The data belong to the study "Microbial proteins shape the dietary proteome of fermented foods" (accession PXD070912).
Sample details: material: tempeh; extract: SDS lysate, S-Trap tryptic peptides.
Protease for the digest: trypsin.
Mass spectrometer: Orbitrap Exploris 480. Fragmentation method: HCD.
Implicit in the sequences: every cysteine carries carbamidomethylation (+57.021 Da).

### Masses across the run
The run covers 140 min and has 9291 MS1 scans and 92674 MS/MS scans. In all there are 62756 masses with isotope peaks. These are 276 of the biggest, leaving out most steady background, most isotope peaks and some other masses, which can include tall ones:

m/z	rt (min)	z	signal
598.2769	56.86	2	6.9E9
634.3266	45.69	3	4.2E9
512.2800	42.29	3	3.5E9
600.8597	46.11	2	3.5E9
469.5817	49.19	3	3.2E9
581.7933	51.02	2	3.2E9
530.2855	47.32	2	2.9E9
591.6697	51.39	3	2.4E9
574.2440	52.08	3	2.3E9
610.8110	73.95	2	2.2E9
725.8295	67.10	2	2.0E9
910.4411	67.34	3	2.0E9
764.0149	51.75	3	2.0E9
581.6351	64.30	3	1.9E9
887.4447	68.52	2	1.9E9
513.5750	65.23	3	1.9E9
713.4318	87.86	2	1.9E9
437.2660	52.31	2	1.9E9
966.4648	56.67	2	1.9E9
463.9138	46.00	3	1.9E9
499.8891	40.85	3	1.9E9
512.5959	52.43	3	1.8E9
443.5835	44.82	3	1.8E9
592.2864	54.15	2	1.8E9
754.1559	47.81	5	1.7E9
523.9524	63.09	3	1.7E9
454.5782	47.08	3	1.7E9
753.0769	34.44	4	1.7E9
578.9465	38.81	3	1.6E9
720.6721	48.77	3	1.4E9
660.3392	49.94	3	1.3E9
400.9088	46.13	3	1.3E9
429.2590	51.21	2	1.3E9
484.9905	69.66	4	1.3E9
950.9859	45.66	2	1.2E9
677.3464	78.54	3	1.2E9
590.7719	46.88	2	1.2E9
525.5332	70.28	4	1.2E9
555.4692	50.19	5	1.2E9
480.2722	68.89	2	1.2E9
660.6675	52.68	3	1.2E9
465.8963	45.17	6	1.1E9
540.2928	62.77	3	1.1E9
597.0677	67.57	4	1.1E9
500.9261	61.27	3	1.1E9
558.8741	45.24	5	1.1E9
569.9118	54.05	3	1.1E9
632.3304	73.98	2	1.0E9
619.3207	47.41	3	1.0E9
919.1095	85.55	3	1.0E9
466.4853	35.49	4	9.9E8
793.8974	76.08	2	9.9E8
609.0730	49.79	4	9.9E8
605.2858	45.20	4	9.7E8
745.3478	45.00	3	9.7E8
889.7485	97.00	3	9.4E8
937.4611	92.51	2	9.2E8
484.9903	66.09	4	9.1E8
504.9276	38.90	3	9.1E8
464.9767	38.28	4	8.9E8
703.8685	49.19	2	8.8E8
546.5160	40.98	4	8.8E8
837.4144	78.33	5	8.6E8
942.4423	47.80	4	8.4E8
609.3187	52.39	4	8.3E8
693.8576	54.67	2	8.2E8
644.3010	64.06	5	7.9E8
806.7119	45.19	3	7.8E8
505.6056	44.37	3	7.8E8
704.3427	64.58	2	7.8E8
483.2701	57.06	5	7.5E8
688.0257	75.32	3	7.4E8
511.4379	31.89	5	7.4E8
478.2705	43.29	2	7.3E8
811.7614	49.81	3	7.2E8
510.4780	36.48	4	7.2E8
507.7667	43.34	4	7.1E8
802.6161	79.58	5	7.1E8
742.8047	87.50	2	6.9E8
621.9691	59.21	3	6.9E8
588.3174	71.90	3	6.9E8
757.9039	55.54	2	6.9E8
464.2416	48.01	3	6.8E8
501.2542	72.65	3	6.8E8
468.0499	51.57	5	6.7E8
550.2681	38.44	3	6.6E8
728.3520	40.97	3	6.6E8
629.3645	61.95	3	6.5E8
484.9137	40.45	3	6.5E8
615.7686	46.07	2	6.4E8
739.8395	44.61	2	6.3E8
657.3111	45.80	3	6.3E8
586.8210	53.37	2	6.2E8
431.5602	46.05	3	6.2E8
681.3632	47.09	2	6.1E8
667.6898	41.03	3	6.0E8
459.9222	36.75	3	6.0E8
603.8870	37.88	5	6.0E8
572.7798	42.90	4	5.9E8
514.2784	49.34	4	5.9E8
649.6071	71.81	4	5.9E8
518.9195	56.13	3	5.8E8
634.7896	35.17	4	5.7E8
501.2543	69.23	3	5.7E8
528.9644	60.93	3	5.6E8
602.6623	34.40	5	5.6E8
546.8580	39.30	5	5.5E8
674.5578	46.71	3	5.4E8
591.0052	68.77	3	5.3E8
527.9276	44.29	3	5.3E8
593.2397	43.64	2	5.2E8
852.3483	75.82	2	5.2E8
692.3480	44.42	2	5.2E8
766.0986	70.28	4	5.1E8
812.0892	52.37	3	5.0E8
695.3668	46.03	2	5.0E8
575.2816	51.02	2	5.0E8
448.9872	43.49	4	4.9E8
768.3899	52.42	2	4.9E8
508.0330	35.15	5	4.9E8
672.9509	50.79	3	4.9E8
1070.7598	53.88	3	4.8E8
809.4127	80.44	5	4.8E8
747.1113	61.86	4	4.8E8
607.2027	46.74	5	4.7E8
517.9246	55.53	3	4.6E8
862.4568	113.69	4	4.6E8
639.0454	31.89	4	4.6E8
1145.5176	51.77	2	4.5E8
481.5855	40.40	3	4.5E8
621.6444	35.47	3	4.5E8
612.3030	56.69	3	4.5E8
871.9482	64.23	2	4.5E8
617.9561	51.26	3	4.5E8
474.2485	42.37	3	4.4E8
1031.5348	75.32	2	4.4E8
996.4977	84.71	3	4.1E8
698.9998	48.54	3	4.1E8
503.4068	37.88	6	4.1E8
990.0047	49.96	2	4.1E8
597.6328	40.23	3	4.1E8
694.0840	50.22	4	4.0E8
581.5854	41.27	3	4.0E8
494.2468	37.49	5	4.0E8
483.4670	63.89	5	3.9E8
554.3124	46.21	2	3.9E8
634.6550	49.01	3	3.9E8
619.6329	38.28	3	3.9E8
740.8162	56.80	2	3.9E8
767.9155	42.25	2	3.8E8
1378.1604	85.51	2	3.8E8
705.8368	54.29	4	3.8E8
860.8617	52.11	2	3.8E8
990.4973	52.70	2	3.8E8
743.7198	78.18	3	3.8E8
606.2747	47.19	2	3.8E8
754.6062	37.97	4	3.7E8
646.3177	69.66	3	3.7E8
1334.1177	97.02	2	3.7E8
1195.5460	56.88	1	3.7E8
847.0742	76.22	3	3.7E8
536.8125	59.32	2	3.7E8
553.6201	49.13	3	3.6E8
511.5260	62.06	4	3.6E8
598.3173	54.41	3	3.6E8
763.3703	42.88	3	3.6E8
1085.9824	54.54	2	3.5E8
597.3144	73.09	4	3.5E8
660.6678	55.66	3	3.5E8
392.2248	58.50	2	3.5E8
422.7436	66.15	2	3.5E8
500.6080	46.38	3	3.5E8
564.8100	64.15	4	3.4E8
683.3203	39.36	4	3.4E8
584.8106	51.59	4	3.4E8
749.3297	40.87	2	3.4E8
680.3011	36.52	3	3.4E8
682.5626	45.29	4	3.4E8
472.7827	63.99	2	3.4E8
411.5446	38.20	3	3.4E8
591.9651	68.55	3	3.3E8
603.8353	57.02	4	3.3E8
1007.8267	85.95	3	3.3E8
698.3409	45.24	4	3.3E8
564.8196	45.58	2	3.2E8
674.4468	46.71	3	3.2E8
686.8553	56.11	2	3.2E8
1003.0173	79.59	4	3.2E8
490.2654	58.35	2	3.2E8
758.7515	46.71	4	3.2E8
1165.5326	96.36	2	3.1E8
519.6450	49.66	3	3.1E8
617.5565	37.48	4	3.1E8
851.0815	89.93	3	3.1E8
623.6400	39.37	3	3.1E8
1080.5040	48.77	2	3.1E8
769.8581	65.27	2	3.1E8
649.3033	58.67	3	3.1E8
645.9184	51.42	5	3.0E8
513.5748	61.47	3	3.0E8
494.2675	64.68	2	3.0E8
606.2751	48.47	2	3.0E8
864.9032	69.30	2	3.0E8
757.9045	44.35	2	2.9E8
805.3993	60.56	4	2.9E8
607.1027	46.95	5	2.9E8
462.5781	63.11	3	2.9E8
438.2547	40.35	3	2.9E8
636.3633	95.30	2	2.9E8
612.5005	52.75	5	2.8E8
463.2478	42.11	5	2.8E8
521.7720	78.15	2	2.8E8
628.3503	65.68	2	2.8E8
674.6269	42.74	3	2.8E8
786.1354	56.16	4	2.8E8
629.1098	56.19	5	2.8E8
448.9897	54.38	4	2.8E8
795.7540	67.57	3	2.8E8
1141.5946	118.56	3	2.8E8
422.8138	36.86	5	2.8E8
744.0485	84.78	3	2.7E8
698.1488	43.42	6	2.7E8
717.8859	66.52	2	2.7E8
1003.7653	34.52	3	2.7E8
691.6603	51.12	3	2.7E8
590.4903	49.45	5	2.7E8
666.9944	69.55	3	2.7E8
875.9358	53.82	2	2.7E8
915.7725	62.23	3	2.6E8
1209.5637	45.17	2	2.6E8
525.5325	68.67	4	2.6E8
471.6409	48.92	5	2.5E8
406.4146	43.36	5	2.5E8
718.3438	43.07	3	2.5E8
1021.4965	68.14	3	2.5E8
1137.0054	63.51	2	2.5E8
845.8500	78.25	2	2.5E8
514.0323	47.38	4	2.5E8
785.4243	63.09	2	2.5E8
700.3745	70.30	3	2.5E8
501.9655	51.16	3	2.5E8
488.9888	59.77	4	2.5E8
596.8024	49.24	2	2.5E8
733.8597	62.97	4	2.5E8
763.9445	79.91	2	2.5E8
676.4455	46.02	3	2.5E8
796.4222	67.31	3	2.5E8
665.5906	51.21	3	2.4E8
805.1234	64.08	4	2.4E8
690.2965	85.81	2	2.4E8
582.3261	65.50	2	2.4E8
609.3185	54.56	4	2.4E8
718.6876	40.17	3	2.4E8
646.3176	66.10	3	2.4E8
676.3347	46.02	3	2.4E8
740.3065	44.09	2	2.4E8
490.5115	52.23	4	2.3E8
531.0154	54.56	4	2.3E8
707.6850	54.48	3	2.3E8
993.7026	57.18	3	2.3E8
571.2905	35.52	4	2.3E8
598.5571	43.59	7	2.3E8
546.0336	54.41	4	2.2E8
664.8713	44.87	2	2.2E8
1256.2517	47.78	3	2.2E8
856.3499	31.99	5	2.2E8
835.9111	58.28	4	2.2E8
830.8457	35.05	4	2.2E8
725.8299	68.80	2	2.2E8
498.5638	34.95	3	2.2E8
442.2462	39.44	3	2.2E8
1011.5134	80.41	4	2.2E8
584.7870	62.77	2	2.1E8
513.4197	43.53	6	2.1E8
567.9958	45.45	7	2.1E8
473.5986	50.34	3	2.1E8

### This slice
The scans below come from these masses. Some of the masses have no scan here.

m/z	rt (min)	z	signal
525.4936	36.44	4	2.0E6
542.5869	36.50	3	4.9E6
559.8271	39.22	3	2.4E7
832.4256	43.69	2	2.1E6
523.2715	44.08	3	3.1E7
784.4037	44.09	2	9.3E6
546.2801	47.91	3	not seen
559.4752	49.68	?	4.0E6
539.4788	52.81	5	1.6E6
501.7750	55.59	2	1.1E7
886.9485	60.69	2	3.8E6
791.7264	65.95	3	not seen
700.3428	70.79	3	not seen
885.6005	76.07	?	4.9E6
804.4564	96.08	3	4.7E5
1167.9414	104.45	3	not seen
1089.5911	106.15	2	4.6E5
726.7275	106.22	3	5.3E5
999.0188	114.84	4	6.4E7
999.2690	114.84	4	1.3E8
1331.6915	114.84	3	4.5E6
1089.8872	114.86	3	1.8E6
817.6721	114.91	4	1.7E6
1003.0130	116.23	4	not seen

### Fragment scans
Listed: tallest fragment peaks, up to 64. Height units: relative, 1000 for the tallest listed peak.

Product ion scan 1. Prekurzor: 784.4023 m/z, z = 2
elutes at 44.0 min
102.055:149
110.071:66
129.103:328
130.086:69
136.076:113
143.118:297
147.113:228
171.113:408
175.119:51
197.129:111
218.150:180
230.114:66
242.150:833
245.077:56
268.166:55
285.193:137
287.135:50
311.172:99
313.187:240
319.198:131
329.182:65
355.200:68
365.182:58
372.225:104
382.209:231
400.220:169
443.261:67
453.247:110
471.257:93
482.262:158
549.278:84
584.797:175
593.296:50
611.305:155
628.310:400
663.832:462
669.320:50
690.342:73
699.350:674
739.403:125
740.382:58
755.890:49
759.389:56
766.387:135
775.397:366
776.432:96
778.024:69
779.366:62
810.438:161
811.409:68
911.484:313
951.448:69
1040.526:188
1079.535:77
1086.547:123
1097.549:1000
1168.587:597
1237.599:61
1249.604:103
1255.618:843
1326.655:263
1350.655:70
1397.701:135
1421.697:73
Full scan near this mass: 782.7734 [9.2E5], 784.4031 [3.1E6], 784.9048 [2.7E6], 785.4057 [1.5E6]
Fragment annotation: [(147.113, "y1"), (218.150, "y2"), (319.198, "y3"), (482.262, "y4"), (611.305, "y5"), (739.403, "y6"), (810.438, "y7"), (911.484, "y8"), (1040.526, "y9"), (1097.549, "y10"), (549.278, "y10++"), (1168.587, "y11"), (584.797, "y11++"), (1255.618, "y12"), (628.310, "y12++"), (1326.655, "y13"), (663.832, "y13++"), (1397.701, "y14"), (699.350, "y14++"), (755.890, "y15++"), (171.113, "b2"), (242.150, "b3"), (313.187, "b4"), (400.220, "b5"), (471.257, "b6"), (1086.547, "b12"), (1249.604, "b13"), (1350.655, "b14"), (1421.697, "b15"), (129.103, "y1-H2O"), (130.086, "y1-NH3"), (593.296, "y5-H2O"), (1079.535, "y10-H2O"), (1237.599, "y12-H2O"), (690.342, "y14-H2O++"), (382.209, "b5-H2O"), (453.247, "b6-H2O"), (143.118, "a2"), (285.193, "a4"), (372.225, "a5"), (443.261, "a6"), (775.397, "precursor-H2O++"), (230.114, "int(AAS)"), (287.135, "int(ASAG)"), (311.172, "int(AKE-H2O)"), (329.182, "int(AKE)"), (102.055, "imm. E"), (136.076, "imm. Y")]
Peptide: GLAASAGETAKEYTAK
Reliability: 99%
Could also be: nothing close

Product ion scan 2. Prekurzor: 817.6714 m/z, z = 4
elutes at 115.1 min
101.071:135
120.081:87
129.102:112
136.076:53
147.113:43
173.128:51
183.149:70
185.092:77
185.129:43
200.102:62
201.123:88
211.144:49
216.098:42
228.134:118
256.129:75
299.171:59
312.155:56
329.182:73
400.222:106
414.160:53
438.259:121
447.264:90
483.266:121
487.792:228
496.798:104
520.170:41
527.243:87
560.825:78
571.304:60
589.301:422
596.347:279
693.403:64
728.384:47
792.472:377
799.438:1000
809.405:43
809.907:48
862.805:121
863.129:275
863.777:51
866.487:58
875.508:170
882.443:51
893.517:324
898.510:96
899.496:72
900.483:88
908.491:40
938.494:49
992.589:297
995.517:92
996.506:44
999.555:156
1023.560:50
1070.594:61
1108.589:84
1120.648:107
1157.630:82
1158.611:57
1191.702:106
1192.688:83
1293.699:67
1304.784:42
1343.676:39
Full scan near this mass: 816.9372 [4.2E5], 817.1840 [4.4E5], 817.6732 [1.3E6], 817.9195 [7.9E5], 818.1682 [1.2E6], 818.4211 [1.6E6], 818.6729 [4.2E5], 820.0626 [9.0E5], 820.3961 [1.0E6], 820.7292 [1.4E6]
Fragment annotation: [(147.113, "y1"), (589.301, "y5"), (799.438, "y7"), (400.222, "y7++"), (898.510, "y8"), (999.555, "y9"), (1070.594, "y10"), (1157.630, "y11"), (1343.676, "y13"), (185.092, "b2"), (256.129, "b3"), (483.266, "b5"), (693.403, "b7"), (792.472, "b8"), (893.517, "b9"), (447.264, "b9++"), (992.589, "b10"), (496.798, "b10++"), (1120.648, "b11"), (560.825, "b11++"), (596.347, "b12++"), (129.102, "y1-H2O"), (875.508, "b9-H2O"), (438.259, "b9-H2O++"), (487.792, "b10-H2O++"), (228.134, "a3"), (173.128, "int(VT-CO)"), (183.149, "int(PL-CO)"), (185.129, "int(AL)"), (200.102, "int(QA)"), (201.123, "int(VT)"), (211.144, "int(PL)"), (299.171, "int(VQA)"), (312.155, "int(PDV)"), (329.182, "int(TVQ)"), (101.071, "imm. Q")]
Peptide: [Acetyl]-AAAARPLVTVQALDSDMATDASATVPIPDVMK
Reliability: 99%
Could also be: nothing close

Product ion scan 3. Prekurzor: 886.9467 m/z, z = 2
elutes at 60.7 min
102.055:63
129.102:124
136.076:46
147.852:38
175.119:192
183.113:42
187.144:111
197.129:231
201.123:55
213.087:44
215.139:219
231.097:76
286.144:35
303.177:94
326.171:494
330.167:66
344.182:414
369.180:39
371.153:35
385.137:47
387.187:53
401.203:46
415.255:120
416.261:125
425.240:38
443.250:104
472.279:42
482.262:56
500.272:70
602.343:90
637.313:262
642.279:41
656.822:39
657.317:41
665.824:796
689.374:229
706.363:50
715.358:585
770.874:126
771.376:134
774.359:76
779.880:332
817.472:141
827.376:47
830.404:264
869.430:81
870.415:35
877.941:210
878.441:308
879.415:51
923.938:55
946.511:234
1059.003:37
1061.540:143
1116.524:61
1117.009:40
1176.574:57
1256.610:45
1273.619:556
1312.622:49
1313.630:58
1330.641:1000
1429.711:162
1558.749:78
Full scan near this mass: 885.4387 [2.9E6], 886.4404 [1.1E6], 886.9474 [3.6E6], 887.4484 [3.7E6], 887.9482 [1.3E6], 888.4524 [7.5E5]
Fragment annotation: [(175.119, "y1"), (303.177, "y2"), (416.261, "y3"), (602.343, "y4"), (689.374, "y5"), (817.472, "y6"), (946.511, "y7"), (1061.540, "y8"), (1176.574, "y9"), (1273.619, "y10"), (637.313, "y10++"), (1330.641, "y11"), (665.824, "y11++"), (1429.711, "y12"), (715.358, "y12++"), (1558.749, "y13"), (779.880, "y13++"), (830.404, "y14++"), (215.139, "b2"), (344.182, "b3"), (443.250, "b4"), (500.272, "b5"), (827.376, "b8"), (1312.622, "y11-H2O"), (656.822, "y11-H2O++"), (657.317, "y11-NH3++"), (770.874, "y13-H2O++"), (197.129, "b2-H2O"), (326.171, "b3-H2O"), (425.240, "b4-H2O"), (482.262, "b5-H2O"), (187.144, "a2"), (415.255, "a4"), (472.279, "a5"), (877.941, "precursor-H2O++"), (213.087, "int(PD)"), (231.097, "int(TE)"), (330.167, "int(TEV)"), (369.180, "int(VGPD)"), (385.137, "int(GPDD)"), (387.187, "int(TEVG)"), (102.055, "imm. E"), (771.376, "y13-H2O++ isotope"), (878.441, "precursor-H2O++ isotope"), (1313.630, "y11-H2O isotope")]
Peptide: LTEVGPDDEKSWLQR
Reliability: 99%
Could also be: nothing close

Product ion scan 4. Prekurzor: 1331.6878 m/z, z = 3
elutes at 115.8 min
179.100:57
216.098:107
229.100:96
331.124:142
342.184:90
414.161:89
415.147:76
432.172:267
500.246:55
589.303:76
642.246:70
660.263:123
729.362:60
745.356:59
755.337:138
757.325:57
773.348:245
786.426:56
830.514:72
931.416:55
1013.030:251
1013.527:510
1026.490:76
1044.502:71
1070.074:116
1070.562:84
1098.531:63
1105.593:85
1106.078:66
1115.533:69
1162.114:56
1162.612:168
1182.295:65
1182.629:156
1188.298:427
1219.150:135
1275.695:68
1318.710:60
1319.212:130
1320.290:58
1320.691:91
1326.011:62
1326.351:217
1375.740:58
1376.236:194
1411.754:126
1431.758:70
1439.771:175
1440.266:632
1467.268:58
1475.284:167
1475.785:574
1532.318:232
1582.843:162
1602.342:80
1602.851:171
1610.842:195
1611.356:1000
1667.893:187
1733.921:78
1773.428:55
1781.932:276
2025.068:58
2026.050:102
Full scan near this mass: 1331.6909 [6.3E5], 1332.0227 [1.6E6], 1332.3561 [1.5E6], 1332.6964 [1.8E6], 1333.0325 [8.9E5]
Fragment annotation: [(589.303, "y5"), (2025.068, "y17"), (1013.030, "y17++"), (1162.114, "y20++"), (1318.710, "y23++"), (1375.740, "y24++"), (1439.771, "y26++"), (1475.284, "y27++"), (1610.842, "y30++"), (216.098, "b2"), (331.124, "b3"), (432.172, "b4"), (660.263, "b6"), (773.348, "b7"), (931.416, "b9"), (1044.502, "b10"), (1115.533, "b11"), (179.100, "y3-NH3++"), (1781.932, "y15-NH3"), (1602.342, "y30-NH3++"), (414.161, "b4-H2O"), (415.147, "b4-NH3"), (642.246, "b6-H2O"), (755.337, "b7-H2O"), (1026.490, "b10-H2O"), (745.356, "a7"), (1326.011, "precursor-NH3+++"), (342.184, "int(PMI)"), (1013.527, "y17++ isotope"), (1319.212, "y23++ isotope"), (1326.351, "precursor-NH3+++ isotope"), (1602.851, "y30-NH3++ isotope")]
Peptide: TNDTPMIGTLAGANSLLNALPEEVIQHTFNLKSQQAR
Reliability: 90%
Could also be: nothing close

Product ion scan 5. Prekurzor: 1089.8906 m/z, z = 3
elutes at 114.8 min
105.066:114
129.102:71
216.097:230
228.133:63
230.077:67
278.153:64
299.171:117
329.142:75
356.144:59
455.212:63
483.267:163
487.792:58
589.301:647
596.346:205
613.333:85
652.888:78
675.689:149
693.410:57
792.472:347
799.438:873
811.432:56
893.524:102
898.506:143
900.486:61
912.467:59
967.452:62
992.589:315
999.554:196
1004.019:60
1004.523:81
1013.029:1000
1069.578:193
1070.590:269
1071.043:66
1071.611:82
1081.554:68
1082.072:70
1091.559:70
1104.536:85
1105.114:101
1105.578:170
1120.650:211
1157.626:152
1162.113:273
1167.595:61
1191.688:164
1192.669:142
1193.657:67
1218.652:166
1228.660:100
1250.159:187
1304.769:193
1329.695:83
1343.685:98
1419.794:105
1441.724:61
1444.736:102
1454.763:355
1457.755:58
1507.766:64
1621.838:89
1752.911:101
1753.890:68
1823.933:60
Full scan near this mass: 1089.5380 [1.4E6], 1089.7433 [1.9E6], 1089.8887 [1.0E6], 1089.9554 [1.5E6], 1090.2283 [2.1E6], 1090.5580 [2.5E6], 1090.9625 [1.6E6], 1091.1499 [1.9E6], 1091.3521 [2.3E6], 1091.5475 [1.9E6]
Same neutral mass as scan 2, in a different charge state and at about the same time. Recurring here: that scan's b12++, y5, y7, y8, y9, y10, y11 and y13.
Fragment annotation: [(278.153, "y2"), (589.301, "y5"), (799.438, "y7"), (898.506, "y8"), (999.554, "y9"), (1070.590, "y10"), (1157.626, "y11"), (1228.660, "y12"), (1343.685, "y13"), (1444.736, "y14"), (483.267, "b5"), (693.410, "b7"), (792.472, "b8"), (893.524, "b9"), (992.589, "b10"), (1120.650, "b11"), (1191.688, "b12"), (596.346, "b12++"), (1304.769, "b13"), (652.888, "b13++"), (1419.794, "b14"), (811.432, "b16++"), (1823.933, "b18"), (912.467, "b18++"), (129.102, "y1-H2O"), (487.792, "b10-H2O++"), (228.133, "a3"), (299.171, "int(VQA)")]
Peptide: [Acetyl]-AAAARPLVTVQALDSDMATDASATVPIPDVMK
Reliability: 99%
Could also be: nothing close

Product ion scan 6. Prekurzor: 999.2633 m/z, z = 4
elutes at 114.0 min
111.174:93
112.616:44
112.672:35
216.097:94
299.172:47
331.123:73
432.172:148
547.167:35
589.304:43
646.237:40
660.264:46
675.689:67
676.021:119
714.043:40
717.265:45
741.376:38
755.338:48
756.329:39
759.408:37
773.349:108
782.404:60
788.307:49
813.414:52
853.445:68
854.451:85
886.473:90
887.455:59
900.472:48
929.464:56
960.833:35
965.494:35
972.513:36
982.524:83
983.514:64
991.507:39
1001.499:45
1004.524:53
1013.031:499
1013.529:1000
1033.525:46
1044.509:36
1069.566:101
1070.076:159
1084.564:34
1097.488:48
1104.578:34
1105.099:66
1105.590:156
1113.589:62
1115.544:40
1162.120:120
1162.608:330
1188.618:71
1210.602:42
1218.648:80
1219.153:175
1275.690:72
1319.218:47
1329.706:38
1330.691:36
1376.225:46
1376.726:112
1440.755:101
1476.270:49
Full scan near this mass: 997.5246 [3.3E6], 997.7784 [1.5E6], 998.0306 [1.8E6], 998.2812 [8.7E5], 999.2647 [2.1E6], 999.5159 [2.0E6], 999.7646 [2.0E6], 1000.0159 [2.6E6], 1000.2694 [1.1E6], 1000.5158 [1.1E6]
Compared with scan 4, the neutral mass is about 0.98 Da heavier. Recurring here: that scan's b2, b3, b4, b6, b7, b10, b11 and y5. Moved by the same mass, divided by the ion's charge: scan 4's y17++ to 1013.529, y20++ to 1162.608, y23++ to 1319.218, y24++ to 1376.225.
Fragment annotation: [(589.304, "y5"), (1330.691, "y11"), (900.472, "y15++"), (1013.529, "y17++"), (676.021, "y17+++"), (1070.076, "y18++"), (1105.590, "y19++"), (1162.608, "y20++"), (1219.153, "y21++"), (1275.690, "y22++"), (1319.218, "y23++"), (1376.225, "y24++"), (216.097, "b2"), (331.123, "b3"), (432.172, "b4"), (660.264, "b6"), (773.349, "b7"), (1044.509, "b10"), (1115.544, "b11"), (1440.755, "y12-H2O"), (1004.524, "y17-H2O++"), (755.338, "b7-H2O"), (756.329, "b7-NH3"), (299.172, "int(LNA)"), (1376.726, "y24++ isotope")]
Peptide: TNDTPMIGTLAGANSLLNALPEEVIQHTFN[Deamidated]LKSQQAR
Reliability: 55%
Could also be: TNDTPMIGTLAGANSLLNALPEEVIQ[Deamidated]HTFNLKSQQAR (30%); TNDTPMIGTLAGANSLLN[Deamidated]ALPEEVIQHTFNLKSQQAR (10%)
Localization is not certain.

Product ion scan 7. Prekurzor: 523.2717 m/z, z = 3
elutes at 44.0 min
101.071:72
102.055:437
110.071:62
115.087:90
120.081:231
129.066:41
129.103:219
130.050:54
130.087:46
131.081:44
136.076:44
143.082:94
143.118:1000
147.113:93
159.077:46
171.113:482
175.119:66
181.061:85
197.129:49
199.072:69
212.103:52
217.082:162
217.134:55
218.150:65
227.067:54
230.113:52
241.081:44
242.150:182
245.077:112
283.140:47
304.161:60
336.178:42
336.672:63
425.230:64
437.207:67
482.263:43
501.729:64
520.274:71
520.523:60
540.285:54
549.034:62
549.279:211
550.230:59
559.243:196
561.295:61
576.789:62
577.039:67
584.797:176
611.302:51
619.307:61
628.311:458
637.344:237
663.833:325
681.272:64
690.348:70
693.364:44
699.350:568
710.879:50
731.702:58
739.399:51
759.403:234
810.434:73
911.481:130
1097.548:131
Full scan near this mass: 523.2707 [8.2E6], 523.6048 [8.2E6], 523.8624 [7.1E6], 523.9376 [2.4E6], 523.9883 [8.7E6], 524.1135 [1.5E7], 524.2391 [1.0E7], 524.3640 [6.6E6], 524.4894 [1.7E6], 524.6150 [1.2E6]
The same neutral mass as scan 1, in a different charge state and at about the same time. The peaks in common include scan 1's y7, y8, y10, y10++, y11++, y12++, y13++ and y14++.
Fragment annotation: [(147.113, "y1"), (218.150, "y2"), (482.263, "y4"), (611.302, "y5"), (739.399, "y6"), (810.434, "y7"), (911.481, "y8"), (1097.548, "y10"), (549.279, "y10++"), (584.797, "y11++"), (628.311, "y12++"), (663.833, "y13++"), (699.350, "y14++"), (171.113, "b2"), (242.150, "b3"), (129.103, "y1-H2O"), (130.087, "y1-NH3"), (619.307, "y12-H2O++"), (690.348, "y14-H2O++"), (143.118, "a2"), (101.071, "int(AG-CO)"), (115.087, "int(AA-CO)"), (129.066, "int(AG)"), (131.081, "int(AS-CO)"), (143.082, "int(AA)"), (159.077, "int(AS)"), (212.103, "int(AAS-H2O)"), (230.113, "int(AAS)"), (102.055, "imm. E"), (136.076, "imm. Y")]
Peptide: GLAASAGETAKEYTAK
Reliability: 99%
Could also be: nothing close

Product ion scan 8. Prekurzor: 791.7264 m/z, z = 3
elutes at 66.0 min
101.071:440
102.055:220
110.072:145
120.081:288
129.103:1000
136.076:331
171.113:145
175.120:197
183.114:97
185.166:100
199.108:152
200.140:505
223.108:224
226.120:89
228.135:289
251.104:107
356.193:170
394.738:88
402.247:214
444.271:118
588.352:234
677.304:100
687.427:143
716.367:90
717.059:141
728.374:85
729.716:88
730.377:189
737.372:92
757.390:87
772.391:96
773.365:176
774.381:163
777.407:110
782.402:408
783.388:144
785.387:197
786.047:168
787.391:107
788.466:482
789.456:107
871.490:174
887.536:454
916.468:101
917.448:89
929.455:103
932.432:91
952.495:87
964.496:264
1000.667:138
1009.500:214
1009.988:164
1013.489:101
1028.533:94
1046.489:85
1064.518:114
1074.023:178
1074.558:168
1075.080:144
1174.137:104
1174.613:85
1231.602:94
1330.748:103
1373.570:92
Fragment annotation: [(175.120, "y1"), (757.390, "y6"), (917.448, "y7"), (1046.489, "y8"), (1231.602, "y10"), (964.496, "y18++"), (1028.533, "y19++"), (729.716, "y20+++"), (774.381, "b8"), (786.047, "precursor-NH3+++"), (102.055, "imm. E")]
Peptide: GEMKGSAITGPIGKECADLWPR
Reliability: 90%
Could also be: nothing close

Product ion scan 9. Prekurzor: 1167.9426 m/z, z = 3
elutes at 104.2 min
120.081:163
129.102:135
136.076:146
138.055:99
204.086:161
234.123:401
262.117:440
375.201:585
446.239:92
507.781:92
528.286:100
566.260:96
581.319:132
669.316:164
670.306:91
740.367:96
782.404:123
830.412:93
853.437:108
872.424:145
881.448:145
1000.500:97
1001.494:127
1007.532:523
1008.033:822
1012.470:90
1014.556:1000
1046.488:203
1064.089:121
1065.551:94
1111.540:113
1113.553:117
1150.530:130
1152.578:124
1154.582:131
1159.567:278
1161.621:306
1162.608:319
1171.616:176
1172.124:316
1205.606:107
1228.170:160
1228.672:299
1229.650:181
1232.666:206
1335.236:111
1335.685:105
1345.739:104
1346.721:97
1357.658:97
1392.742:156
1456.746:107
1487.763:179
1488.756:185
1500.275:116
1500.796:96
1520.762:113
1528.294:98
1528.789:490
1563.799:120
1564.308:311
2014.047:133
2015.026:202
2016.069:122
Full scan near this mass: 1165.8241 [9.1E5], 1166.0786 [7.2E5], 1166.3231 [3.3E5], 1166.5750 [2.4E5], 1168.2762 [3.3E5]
Fragment annotation: [(1008.033, "y19++"), (1172.124, "y22++"), (1228.672, "y23++"), (1335.236, "y25++"), (1392.742, "y26++"), (1456.746, "y27++"), (1500.275, "y28++"), (1528.789, "y29++"), (1564.308, "y30++"), (262.117, "b2"), (375.201, "b3"), (446.239, "b4"), (1046.488, "b10"), (1159.567, "b11"), (1487.763, "b14"), (1357.658, "b13-NH3"), (234.123, "a2"), (669.316, "int(PSQVQE)"), (120.081, "imm. F"), (1488.756, "b14 isotope")]
Peptide: NFLAGSQDNVISQIPSQVQELAFLGSAQAVEKL
Reliability: 85%
Could also be: something unlisted (15%)

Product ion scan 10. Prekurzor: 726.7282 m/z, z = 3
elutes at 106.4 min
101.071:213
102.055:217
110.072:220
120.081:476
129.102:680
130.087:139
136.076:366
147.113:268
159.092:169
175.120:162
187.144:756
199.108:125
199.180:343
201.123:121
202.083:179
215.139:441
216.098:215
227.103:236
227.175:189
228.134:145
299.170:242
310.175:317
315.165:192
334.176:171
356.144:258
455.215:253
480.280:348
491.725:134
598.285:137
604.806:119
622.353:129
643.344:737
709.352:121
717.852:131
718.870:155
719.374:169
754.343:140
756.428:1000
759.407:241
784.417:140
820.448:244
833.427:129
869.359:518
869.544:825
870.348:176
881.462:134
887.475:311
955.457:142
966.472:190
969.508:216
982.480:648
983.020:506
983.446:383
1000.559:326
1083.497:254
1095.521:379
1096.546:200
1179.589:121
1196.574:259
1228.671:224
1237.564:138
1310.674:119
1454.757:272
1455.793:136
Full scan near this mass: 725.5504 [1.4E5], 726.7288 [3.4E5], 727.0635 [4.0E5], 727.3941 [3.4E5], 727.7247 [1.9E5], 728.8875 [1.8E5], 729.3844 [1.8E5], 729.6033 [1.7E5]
Fragment annotation: [(147.113, "y1"), (310.175, "y2"), (480.280, "y4"), (643.344, "y5"), (756.428, "y6"), (215.139, "b2"), (1083.497, "b10"), (1196.574, "b11"), (129.102, "y1-H2O"), (130.087, "y1-NH3"), (187.144, "a2"), (334.176, "int(LYG)"), (101.071, "imm. Q"), (102.055, "imm. E"), (136.076, "imm. Y")]
Peptide: TLPPTQSNEDLLILYGLYK
Reliability: 90%
Could also be: nothing close

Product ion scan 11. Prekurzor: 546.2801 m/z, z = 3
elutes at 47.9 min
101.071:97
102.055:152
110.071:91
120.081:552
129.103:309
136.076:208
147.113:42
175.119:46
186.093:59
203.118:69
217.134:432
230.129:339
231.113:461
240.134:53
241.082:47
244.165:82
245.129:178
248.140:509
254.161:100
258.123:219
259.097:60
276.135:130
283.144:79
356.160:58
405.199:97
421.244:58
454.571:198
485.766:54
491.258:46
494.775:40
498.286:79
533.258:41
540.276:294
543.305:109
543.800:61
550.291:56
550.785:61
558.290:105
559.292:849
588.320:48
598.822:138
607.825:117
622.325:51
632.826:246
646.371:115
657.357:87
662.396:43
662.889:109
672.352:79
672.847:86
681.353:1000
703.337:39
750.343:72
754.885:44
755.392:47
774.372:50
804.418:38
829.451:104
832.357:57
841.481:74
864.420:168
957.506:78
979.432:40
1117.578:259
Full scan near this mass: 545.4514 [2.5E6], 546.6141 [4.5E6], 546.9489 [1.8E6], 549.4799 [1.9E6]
Fragment annotation: [(405.199, "y3"), (533.258, "y4"), (864.420, "y7"), (1117.578, "y9"), (559.292, "y9++"), (632.826, "y10++"), (681.353, "y11++"), (454.571, "y11+++"), (754.885, "y12++"), (276.135, "b2"), (750.343, "y6-NH3"), (550.291, "y9-H2O++"), (258.123, "b2-H2O"), (356.160, "b3-NH3"), (755.392, "b6-H2O"), (672.352, "b11-NH3++"), (101.071, "a1"), (248.140, "a2"), (540.276, "precursor-H2O+++"), (217.134, "int(FP-CO)"), (245.129, "int(FP)"), (254.161, "int(PR)"), (498.286, "int(PFPR)"), (102.055, "imm. E"), (110.071, "imm. H"), (120.081, "imm. F")]
Peptide: QFPFPRPPHQKEE
Reliability: 99%
Could also be: nothing close

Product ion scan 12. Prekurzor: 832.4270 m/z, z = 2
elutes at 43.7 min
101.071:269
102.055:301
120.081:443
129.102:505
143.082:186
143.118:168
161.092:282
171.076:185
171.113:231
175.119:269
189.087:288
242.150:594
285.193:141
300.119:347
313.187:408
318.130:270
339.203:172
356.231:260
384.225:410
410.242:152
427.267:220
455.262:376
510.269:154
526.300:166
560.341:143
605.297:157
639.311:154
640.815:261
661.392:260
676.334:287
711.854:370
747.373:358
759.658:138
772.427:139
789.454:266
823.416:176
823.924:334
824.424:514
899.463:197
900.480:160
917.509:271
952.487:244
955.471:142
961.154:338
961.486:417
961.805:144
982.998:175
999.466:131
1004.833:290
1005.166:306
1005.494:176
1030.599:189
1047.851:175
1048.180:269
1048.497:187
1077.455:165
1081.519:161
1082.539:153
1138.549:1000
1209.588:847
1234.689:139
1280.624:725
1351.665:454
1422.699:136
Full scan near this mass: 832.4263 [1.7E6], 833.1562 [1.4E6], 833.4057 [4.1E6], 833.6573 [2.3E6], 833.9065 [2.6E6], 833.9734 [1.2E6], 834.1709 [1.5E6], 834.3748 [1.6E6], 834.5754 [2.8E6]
Fragment annotation: [(175.119, "y1"), (510.269, "y4"), (639.311, "y5"), (952.487, "y8"), (1081.519, "y9"), (1138.549, "y10"), (1209.588, "y11"), (605.297, "y11++"), (1280.624, "y12"), (640.815, "y12++"), (1351.665, "y13"), (676.334, "y13++"), (1422.699, "y14"), (711.854, "y14++"), (747.373, "y15++"), (171.113, "b2"), (242.150, "b3"), (313.187, "b4"), (384.225, "b5"), (455.262, "b6"), (526.300, "b7"), (143.118, "a2"), (285.193, "a4"), (356.231, "a5"), (427.267, "a6"), (823.416, "precursor-H2O++"), (143.082, "int(AA)"), (102.055, "imm. E"), (823.924, "precursor-H2O++ isotope"), (824.424, "precursor-H2O++ 2nd isotope")]
Peptide: GLAAAAAGENAKEYTAR
Reliability: 99%
Could also be: nothing close
Likely also present: TSEMGQSTKESAQSGKDNTQGFLQQTGEKVK [z=4] - b2 189.087, b3 318.130, y5 560.341, y6 661.392, y8 917.509, y11 1234.689

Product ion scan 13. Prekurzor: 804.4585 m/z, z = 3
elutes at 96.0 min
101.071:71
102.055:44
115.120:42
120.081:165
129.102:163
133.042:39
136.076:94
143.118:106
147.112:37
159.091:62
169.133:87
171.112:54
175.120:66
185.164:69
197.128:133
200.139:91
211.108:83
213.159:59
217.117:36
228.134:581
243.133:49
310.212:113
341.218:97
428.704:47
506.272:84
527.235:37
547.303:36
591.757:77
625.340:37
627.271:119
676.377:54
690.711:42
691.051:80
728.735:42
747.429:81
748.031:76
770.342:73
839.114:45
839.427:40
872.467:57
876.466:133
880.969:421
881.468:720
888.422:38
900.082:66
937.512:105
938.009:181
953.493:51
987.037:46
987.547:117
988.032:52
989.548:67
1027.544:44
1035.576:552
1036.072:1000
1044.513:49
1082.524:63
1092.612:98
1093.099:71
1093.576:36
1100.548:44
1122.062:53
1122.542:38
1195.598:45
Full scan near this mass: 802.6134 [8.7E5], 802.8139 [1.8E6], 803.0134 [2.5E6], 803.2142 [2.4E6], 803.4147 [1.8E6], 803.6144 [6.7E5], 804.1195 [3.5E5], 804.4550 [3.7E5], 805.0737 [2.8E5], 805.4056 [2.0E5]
Fragment annotation: [(175.120, "y1"), (880.969, "y16++"), (937.512, "y17++"), (987.037, "y18++"), (1035.576, "y19++"), (228.134, "b2"), (341.218, "b3"), (872.467, "y16-NH3++"), (211.108, "b2-NH3"), (200.139, "a2"), (310.212, "int(LPV)"), (101.071, "imm. Q"), (120.081, "imm. F"), (881.468, "y16++ isotope"), (938.009, "y17++ isotope"), (987.547, "y18++ isotope"), (1036.072, "y19++ isotope")]
Peptide: LNLPVLPTTTIGSFPQTADLRR isolated at M+1
Reliability: 90%
Could also be: nothing close

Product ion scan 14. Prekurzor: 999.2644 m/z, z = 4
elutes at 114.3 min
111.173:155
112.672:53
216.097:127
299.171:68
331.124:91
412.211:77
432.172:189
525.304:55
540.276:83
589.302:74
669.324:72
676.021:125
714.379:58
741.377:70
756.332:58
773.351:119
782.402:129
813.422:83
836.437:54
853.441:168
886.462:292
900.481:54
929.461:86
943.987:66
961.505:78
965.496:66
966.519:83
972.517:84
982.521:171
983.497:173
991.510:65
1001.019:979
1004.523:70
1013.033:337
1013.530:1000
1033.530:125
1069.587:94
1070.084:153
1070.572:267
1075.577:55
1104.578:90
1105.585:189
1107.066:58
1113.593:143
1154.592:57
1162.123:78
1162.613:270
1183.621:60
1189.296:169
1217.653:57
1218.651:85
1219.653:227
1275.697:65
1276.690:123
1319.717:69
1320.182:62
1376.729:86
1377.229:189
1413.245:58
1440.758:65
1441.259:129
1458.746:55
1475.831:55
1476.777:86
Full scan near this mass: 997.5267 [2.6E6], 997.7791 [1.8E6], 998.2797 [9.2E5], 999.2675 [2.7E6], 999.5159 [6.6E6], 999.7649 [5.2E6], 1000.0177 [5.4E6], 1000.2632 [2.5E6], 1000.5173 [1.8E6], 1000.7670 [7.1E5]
Fragment annotation: [(589.302, "y5"), (1458.746, "y12"), (900.481, "y15++"), (1013.530, "y17++"), (676.021, "y17+++"), (1070.084, "y18++"), (1105.585, "y19++"), (1162.613, "y20++"), (1275.697, "y22++"), (216.097, "b2"), (331.124, "b3"), (432.172, "b4"), (773.351, "b7"), (1440.758, "y12-H2O"), (1004.523, "y17-H2O++"), (756.332, "b7-NH3"), (299.171, "int(LNA)")]
Peptide: TNDTPMIGTLAGANSLLNALPEEVIQHTFN[Deamidated]LKSQQAR
Reliability: 50%
Could also be: TNDTPMIGTLAGANSLLNALPEEVIQ[Deamidated]HTFNLKSQQAR (30%); something unlisted (20%)
Localization is not certain.

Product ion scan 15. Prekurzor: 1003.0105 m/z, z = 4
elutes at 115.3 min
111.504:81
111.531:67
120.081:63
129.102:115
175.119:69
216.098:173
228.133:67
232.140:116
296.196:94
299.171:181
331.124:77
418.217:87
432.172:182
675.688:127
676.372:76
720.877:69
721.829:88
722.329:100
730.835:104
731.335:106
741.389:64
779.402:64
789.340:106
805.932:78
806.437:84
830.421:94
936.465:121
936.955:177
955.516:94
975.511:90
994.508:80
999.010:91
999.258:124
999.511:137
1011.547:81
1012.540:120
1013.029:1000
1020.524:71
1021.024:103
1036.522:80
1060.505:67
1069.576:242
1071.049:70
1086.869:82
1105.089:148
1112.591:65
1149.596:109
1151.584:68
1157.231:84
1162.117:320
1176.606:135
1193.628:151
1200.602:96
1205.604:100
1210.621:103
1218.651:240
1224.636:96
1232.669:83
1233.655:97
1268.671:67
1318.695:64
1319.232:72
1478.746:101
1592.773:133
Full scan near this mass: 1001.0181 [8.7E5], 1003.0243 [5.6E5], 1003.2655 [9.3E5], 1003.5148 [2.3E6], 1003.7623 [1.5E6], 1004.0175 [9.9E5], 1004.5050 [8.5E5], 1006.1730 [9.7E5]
Fragment annotation: [(175.119, "y1"), (1013.029, "y17++"), (675.688, "y17+++"), (1069.576, "y18++"), (1105.089, "y19++"), (1162.117, "y20++"), (1218.651, "y21++"), (216.098, "b2"), (331.124, "b3"), (432.172, "b4"), (789.340, "b7"), (1060.505, "b10"), (720.877, "y12-NH3++"), (299.171, "int(LNA)"), (120.081, "imm. F")]
Peptide: TNDTPM[Oxidation]IGTLAGANSLLNALPEEVIQHTFNLKSQQAR
Reliability: 35%
Could also be: something unlisted (65%)

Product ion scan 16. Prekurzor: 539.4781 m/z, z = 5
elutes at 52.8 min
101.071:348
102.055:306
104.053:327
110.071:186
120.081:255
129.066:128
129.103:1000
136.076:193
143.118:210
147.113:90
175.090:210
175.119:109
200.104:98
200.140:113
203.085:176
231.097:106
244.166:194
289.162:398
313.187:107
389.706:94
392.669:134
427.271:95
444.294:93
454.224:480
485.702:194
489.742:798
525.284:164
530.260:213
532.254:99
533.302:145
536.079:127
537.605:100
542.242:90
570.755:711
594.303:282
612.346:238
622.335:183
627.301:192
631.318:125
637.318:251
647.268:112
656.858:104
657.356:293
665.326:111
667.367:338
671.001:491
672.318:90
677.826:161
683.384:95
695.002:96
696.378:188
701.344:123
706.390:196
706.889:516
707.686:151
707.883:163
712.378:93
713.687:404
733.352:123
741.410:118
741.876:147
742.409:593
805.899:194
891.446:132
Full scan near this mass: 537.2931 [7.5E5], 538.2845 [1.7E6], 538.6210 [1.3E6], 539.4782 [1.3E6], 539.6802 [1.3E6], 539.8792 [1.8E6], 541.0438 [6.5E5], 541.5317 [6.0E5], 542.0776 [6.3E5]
Fragment annotation: [(175.119, "y1"), (289.162, "y2"), (532.254, "y4"), (647.268, "y5"), (392.669, "y6++"), (485.702, "y8++"), (542.242, "y9++"), (570.755, "y10++"), (627.301, "y11++"), (677.826, "y12++"), (805.899, "y14++"), (537.605, "y14+++"), (594.303, "y16+++"), (637.318, "y17+++"), (671.001, "y18+++"), (713.687, "y20+++"), (427.271, "b5"), (612.346, "b7"), (683.384, "b8"), (712.378, "b15-NH3++"), (536.079, "precursor-NH3^5"), (200.104, "int(GAA)"), (101.071, "imm. Q"), (102.055, "imm. E"), (110.071, "imm. H")]
Peptide: VKGAAQGATEAVKQTLGLGEHDQDNR
Reliability: 99%
Could also be: nothing close

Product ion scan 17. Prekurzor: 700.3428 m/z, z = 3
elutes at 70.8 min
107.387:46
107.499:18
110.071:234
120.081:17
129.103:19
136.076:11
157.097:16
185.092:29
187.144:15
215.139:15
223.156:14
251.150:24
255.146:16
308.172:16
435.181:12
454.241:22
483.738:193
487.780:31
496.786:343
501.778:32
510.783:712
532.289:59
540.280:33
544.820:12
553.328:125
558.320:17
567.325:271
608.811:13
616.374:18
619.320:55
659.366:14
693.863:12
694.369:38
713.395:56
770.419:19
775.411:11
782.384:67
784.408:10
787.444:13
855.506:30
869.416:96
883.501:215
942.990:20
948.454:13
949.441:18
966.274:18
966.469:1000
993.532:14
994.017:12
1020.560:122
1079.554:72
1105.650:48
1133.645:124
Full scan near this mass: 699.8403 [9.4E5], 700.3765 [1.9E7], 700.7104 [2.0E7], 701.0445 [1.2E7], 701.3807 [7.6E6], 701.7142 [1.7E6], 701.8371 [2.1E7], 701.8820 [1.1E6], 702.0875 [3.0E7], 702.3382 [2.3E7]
Fragment annotation: [(869.416, "y7"), (966.469, "y8"), (483.738, "y8++"), (1079.554, "y9"), (540.280, "y9++"), (948.454, "y8-H2O"), (949.441, "y8-NH3"), (110.071, "imm. H"), (120.081, "imm. F"), (136.076, "imm. Y")]
Peptide: IYHEVFACIPNN[Deamidated]QIHSR
Reliability: 25%
Could also be: IYHEVFACIPN[Deamidated]NQIHSR (15%); IYHEVFACIPNNQ[Deamidated]IHSR (15%); something unlisted (45%)
Localization is not certain.

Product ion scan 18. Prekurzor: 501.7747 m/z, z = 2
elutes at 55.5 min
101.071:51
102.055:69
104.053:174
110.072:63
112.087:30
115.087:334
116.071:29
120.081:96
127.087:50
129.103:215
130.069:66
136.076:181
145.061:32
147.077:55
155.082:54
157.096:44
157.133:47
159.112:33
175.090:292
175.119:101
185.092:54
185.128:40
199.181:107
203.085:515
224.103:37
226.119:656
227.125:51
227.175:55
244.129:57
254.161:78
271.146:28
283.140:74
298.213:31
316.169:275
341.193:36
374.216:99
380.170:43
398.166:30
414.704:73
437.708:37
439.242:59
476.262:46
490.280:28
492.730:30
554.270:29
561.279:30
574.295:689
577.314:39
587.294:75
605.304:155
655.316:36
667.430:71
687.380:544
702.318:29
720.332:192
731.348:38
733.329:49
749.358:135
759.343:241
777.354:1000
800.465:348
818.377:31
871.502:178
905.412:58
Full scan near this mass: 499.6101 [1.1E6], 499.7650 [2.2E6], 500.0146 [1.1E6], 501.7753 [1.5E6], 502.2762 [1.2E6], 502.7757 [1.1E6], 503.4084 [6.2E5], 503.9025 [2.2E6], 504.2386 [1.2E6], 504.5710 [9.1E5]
Fragment annotation: [(175.119, "y1"), (374.216, "y3"), (574.295, "y5"), (687.380, "y6"), (800.465, "y7"), (871.502, "y8"), (203.085, "b2"), (316.169, "b3"), (175.090, "a2"), (298.213, "int(ALL)"), (101.071, "imm. Q"), (102.055, "imm. E"), (104.053, "imm. M"), (112.087, "imm. R-NH3")]
Peptide: MALLAEAQR
Reliability: 99%
Could also be: nothing close

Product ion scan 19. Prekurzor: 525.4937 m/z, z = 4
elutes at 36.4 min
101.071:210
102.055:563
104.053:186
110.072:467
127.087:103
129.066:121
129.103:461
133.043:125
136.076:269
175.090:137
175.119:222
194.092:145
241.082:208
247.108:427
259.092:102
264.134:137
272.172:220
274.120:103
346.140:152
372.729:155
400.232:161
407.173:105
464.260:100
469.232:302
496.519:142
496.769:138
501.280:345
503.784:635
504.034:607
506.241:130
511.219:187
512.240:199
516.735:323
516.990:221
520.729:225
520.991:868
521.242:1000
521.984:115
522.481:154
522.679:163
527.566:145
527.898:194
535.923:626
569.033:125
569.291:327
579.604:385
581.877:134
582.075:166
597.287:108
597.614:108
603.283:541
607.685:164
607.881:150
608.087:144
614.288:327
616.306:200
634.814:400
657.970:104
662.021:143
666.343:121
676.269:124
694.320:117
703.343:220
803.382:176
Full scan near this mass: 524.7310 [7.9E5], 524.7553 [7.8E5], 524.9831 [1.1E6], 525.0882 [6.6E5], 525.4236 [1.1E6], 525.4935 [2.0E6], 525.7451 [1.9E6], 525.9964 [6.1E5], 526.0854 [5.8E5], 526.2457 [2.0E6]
Fragment annotation: [(175.119, "y1"), (272.172, "y2"), (400.232, "y4"), (501.280, "y5"), (616.306, "y6"), (569.291, "y11++"), (634.814, "y12++"), (703.343, "y13++"), (469.232, "y13+++"), (512.240, "y14+++"), (803.382, "y15++"), (535.923, "y15+++"), (579.604, "y16+++"), (603.283, "y17+++"), (274.120, "b2-H2O"), (346.140, "b3-NH3"), (407.173, "b7-H2O++"), (101.071, "a1"), (264.134, "a2"), (520.991, "precursor-H2O++++"), (521.242, "precursor-NH3++++"), (129.066, "int(AG)"), (102.055, "imm. E"), (104.053, "imm. M"), (110.072, "imm. H"), (136.076, "imm. Y")]
Peptide: QYAMAEHMAK[Methyl]GNHDTAGPR
Reliability: 80%
Could also be: something unlisted (20%)

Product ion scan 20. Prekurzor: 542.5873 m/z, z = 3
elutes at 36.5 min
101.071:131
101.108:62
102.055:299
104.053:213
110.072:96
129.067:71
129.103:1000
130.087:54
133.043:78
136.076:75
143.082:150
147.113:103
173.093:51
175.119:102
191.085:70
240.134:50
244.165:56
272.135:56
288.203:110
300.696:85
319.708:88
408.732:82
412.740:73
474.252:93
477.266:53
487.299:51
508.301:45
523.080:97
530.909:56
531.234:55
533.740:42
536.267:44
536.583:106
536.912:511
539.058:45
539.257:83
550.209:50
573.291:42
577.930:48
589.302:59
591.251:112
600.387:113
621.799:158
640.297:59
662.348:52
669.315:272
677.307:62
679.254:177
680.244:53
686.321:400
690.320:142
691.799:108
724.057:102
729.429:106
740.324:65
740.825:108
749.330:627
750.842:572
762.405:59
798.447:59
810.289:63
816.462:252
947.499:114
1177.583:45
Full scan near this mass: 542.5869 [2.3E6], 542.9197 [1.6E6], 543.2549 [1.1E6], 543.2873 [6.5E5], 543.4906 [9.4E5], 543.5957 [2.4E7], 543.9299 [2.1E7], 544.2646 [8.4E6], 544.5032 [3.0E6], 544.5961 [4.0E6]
Fragment annotation: nothing assigned
Peptide: no confident match

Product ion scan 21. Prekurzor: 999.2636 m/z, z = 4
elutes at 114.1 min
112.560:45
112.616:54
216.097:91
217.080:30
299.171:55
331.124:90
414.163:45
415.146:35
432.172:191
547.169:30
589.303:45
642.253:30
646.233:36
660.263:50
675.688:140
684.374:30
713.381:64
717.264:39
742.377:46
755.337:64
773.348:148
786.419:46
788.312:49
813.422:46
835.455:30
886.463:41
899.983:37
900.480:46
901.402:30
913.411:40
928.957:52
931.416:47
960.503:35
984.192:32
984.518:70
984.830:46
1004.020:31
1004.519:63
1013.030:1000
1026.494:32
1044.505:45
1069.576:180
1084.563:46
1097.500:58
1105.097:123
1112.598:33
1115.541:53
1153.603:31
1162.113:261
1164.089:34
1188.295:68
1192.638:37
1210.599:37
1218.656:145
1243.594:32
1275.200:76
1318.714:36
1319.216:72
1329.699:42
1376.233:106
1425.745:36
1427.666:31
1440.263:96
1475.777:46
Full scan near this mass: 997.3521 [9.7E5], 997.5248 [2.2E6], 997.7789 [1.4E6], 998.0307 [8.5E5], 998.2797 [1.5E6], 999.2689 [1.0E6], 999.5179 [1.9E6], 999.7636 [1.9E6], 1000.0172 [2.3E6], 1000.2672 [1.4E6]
Compared with scan 4, this peptide measures about 0.98 Da heavier. Shared peaks include that scan's b7, b9, b10, b11, y5, y17++, y20++ and y23++. Moved by the same mass, divided by the ion's charge: that scan's y24++ to 1376.233, y26++ to 1440.263, y27++ to 1475.777.
Fragment annotation: [(589.303, "y5"), (1192.638, "y10"), (1329.699, "y11"), (835.455, "y14++"), (899.983, "y15++"), (1013.030, "y17++"), (675.688, "y17+++"), (1069.576, "y18++"), (713.381, "y18+++"), (1105.097, "y19++"), (1162.113, "y20++"), (1218.656, "y21++"), (1275.200, "y22++"), (1318.714, "y23++"), (1376.233, "y24++"), (1440.263, "y26++"), (960.503, "y26+++"), (1475.777, "y27++"), (984.192, "y27+++"), (1188.295, "y33+++"), (216.097, "b2"), (331.124, "b3"), (432.172, "b4"), (660.263, "b6"), (773.348, "b7"), (931.416, "b9"), (1044.505, "b10"), (1115.541, "b11"), (1243.594, "b13"), (1004.020, "y17-H2O++"), (1004.519, "y17-NH3++"), (1153.603, "y20-NH3++"), (414.163, "b4-H2O"), (415.146, "b4-NH3"), (642.253, "b6-H2O"), (755.337, "b7-H2O"), (913.411, "b9-H2O"), (1026.494, "b10-H2O"), (1427.666, "b15-H2O"), (217.080, "int(DT)"), (299.171, "int(LNA)"), (900.480, "y15++ isotope"), (984.518, "y27+++ isotope"), (1319.216, "y23++ isotope")]
Peptide: TNDTPMIGTLAGAN[Deamidated]SLLNALPEEVIQHTFNLKSQQAR
Reliability: 95%
Could also be: nothing close

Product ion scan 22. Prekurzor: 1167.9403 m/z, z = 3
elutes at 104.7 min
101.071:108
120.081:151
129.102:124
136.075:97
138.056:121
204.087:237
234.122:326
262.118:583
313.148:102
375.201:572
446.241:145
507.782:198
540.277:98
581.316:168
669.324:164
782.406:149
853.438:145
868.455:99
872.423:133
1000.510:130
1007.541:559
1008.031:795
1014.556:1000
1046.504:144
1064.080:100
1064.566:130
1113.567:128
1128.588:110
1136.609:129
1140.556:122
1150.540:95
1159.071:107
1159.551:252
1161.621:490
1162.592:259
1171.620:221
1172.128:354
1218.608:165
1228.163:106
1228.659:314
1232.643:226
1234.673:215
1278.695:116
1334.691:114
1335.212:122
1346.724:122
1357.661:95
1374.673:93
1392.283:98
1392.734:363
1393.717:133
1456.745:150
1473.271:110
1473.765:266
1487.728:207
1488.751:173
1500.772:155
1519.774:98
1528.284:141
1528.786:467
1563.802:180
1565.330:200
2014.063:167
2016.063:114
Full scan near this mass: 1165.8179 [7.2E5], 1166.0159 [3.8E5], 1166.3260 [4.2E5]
The same neutral mass and time as scan 9, whose b11, y19++, y22++, y23++, y25++, y26++, y27++ and y29++ are here too. So it is probably the same peptide, though this scan can't settle it alone.
Fragment annotation: nothing assigned
Peptide: unidentified

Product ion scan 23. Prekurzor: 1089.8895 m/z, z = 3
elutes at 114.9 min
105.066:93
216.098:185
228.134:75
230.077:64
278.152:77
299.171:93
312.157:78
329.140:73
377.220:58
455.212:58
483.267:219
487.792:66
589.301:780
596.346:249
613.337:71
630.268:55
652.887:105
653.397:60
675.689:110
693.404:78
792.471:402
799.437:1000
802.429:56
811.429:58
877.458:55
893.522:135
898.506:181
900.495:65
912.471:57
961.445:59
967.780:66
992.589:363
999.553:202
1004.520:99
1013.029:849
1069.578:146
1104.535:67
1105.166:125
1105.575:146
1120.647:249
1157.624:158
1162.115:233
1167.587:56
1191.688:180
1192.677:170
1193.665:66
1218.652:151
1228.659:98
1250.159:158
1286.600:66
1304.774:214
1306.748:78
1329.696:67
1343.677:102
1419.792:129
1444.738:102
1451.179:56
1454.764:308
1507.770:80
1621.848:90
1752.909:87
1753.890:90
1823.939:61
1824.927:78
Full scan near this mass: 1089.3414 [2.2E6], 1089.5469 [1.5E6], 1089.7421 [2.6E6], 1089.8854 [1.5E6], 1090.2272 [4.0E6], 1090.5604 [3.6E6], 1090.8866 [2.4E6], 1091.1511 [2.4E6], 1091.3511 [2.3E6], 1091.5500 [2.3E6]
The same precursor as scan 5 and at about the same time. Recurring here: scan 5's y5, y7, y8, y9, y11, y12, y13 and y14.
Fragment annotation: [(278.152, "y2"), (377.220, "y3"), (589.301, "y5"), (799.437, "y7"), (898.506, "y8"), (999.553, "y9"), (1157.624, "y11"), (1228.659, "y12"), (1343.677, "y13"), (1444.738, "y14"), (483.267, "b5"), (693.404, "b7"), (792.471, "b8"), (893.522, "b9"), (992.589, "b10"), (1120.647, "b11"), (1191.688, "b12"), (596.346, "b12++"), (1304.774, "b13"), (652.887, "b13++"), (1419.792, "b14"), (1621.848, "b16"), (811.429, "b16++"), (1752.909, "b17"), (1823.939, "b18"), (912.471, "b18++"), (487.792, "b10-H2O++"), (802.429, "b16-H2O++"), (228.134, "a3"), (299.171, "int(VQA)"), (312.157, "int(PDV)")]
Peptide: [Acetyl]-AAAARPLVTVQALDSDMATDASATVPIPDVMK
Reliability: 99%
Could also be: nothing close

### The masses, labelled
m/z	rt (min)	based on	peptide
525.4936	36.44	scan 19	QYAMAEHMAK[Methyl]GNHDTAGPR (uncertain)
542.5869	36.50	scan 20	unlabelled
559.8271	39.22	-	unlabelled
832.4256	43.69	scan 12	GLAAAAAGENAKEYTAR
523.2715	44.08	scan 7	GLAASAGETAKEYTAK
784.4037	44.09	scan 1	GLAASAGETAKEYTAK
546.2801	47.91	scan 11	QFPFPRPPHQKEE
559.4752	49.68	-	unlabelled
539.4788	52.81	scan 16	VKGAAQGATEAVKQTLGLGEHDQDNR
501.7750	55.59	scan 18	MALLAEAQR
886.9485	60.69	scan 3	LTEVGPDDEKSWLQR
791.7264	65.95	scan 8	GEMKGSAITGPIGKECADLWPR
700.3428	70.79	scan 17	IYHEVFACIPNN[Deamidated]QIHSR (only a guess)
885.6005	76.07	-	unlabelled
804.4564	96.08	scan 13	LNLPVLPTTTIGSFPQTADLRR isolated at M+1
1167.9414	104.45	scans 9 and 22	NFLAGSQDNVISQIPSQVQELAFLGSAQAVEKL
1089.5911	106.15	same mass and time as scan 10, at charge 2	TLPPTQSNEDLLILYGLYK
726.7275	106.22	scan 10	TLPPTQSNEDLLILYGLYK
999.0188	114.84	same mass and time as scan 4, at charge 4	TNDTPMIGTLAGANSLLNALPEEVIQHTFNLKSQQAR
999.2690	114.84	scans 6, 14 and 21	TNDTPMIGTLAGAN[Deamidated]SLLNALPEEVIQHTFNLKSQQAR
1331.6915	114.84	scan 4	TNDTPMIGTLAGANSLLNALPEEVIQHTFNLKSQQAR
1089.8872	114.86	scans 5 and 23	[Acetyl]-AAAARPLVTVQALDSDMATDASATVPIPDVMK
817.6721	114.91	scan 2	[Acetyl]-AAAARPLVTVQALDSDMATDASATVPIPDVMK
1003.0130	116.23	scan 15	TNDTPM[Oxidation]IGTLAGANSLLNALPEEVIQHTFNLKSQQAR (only a guess)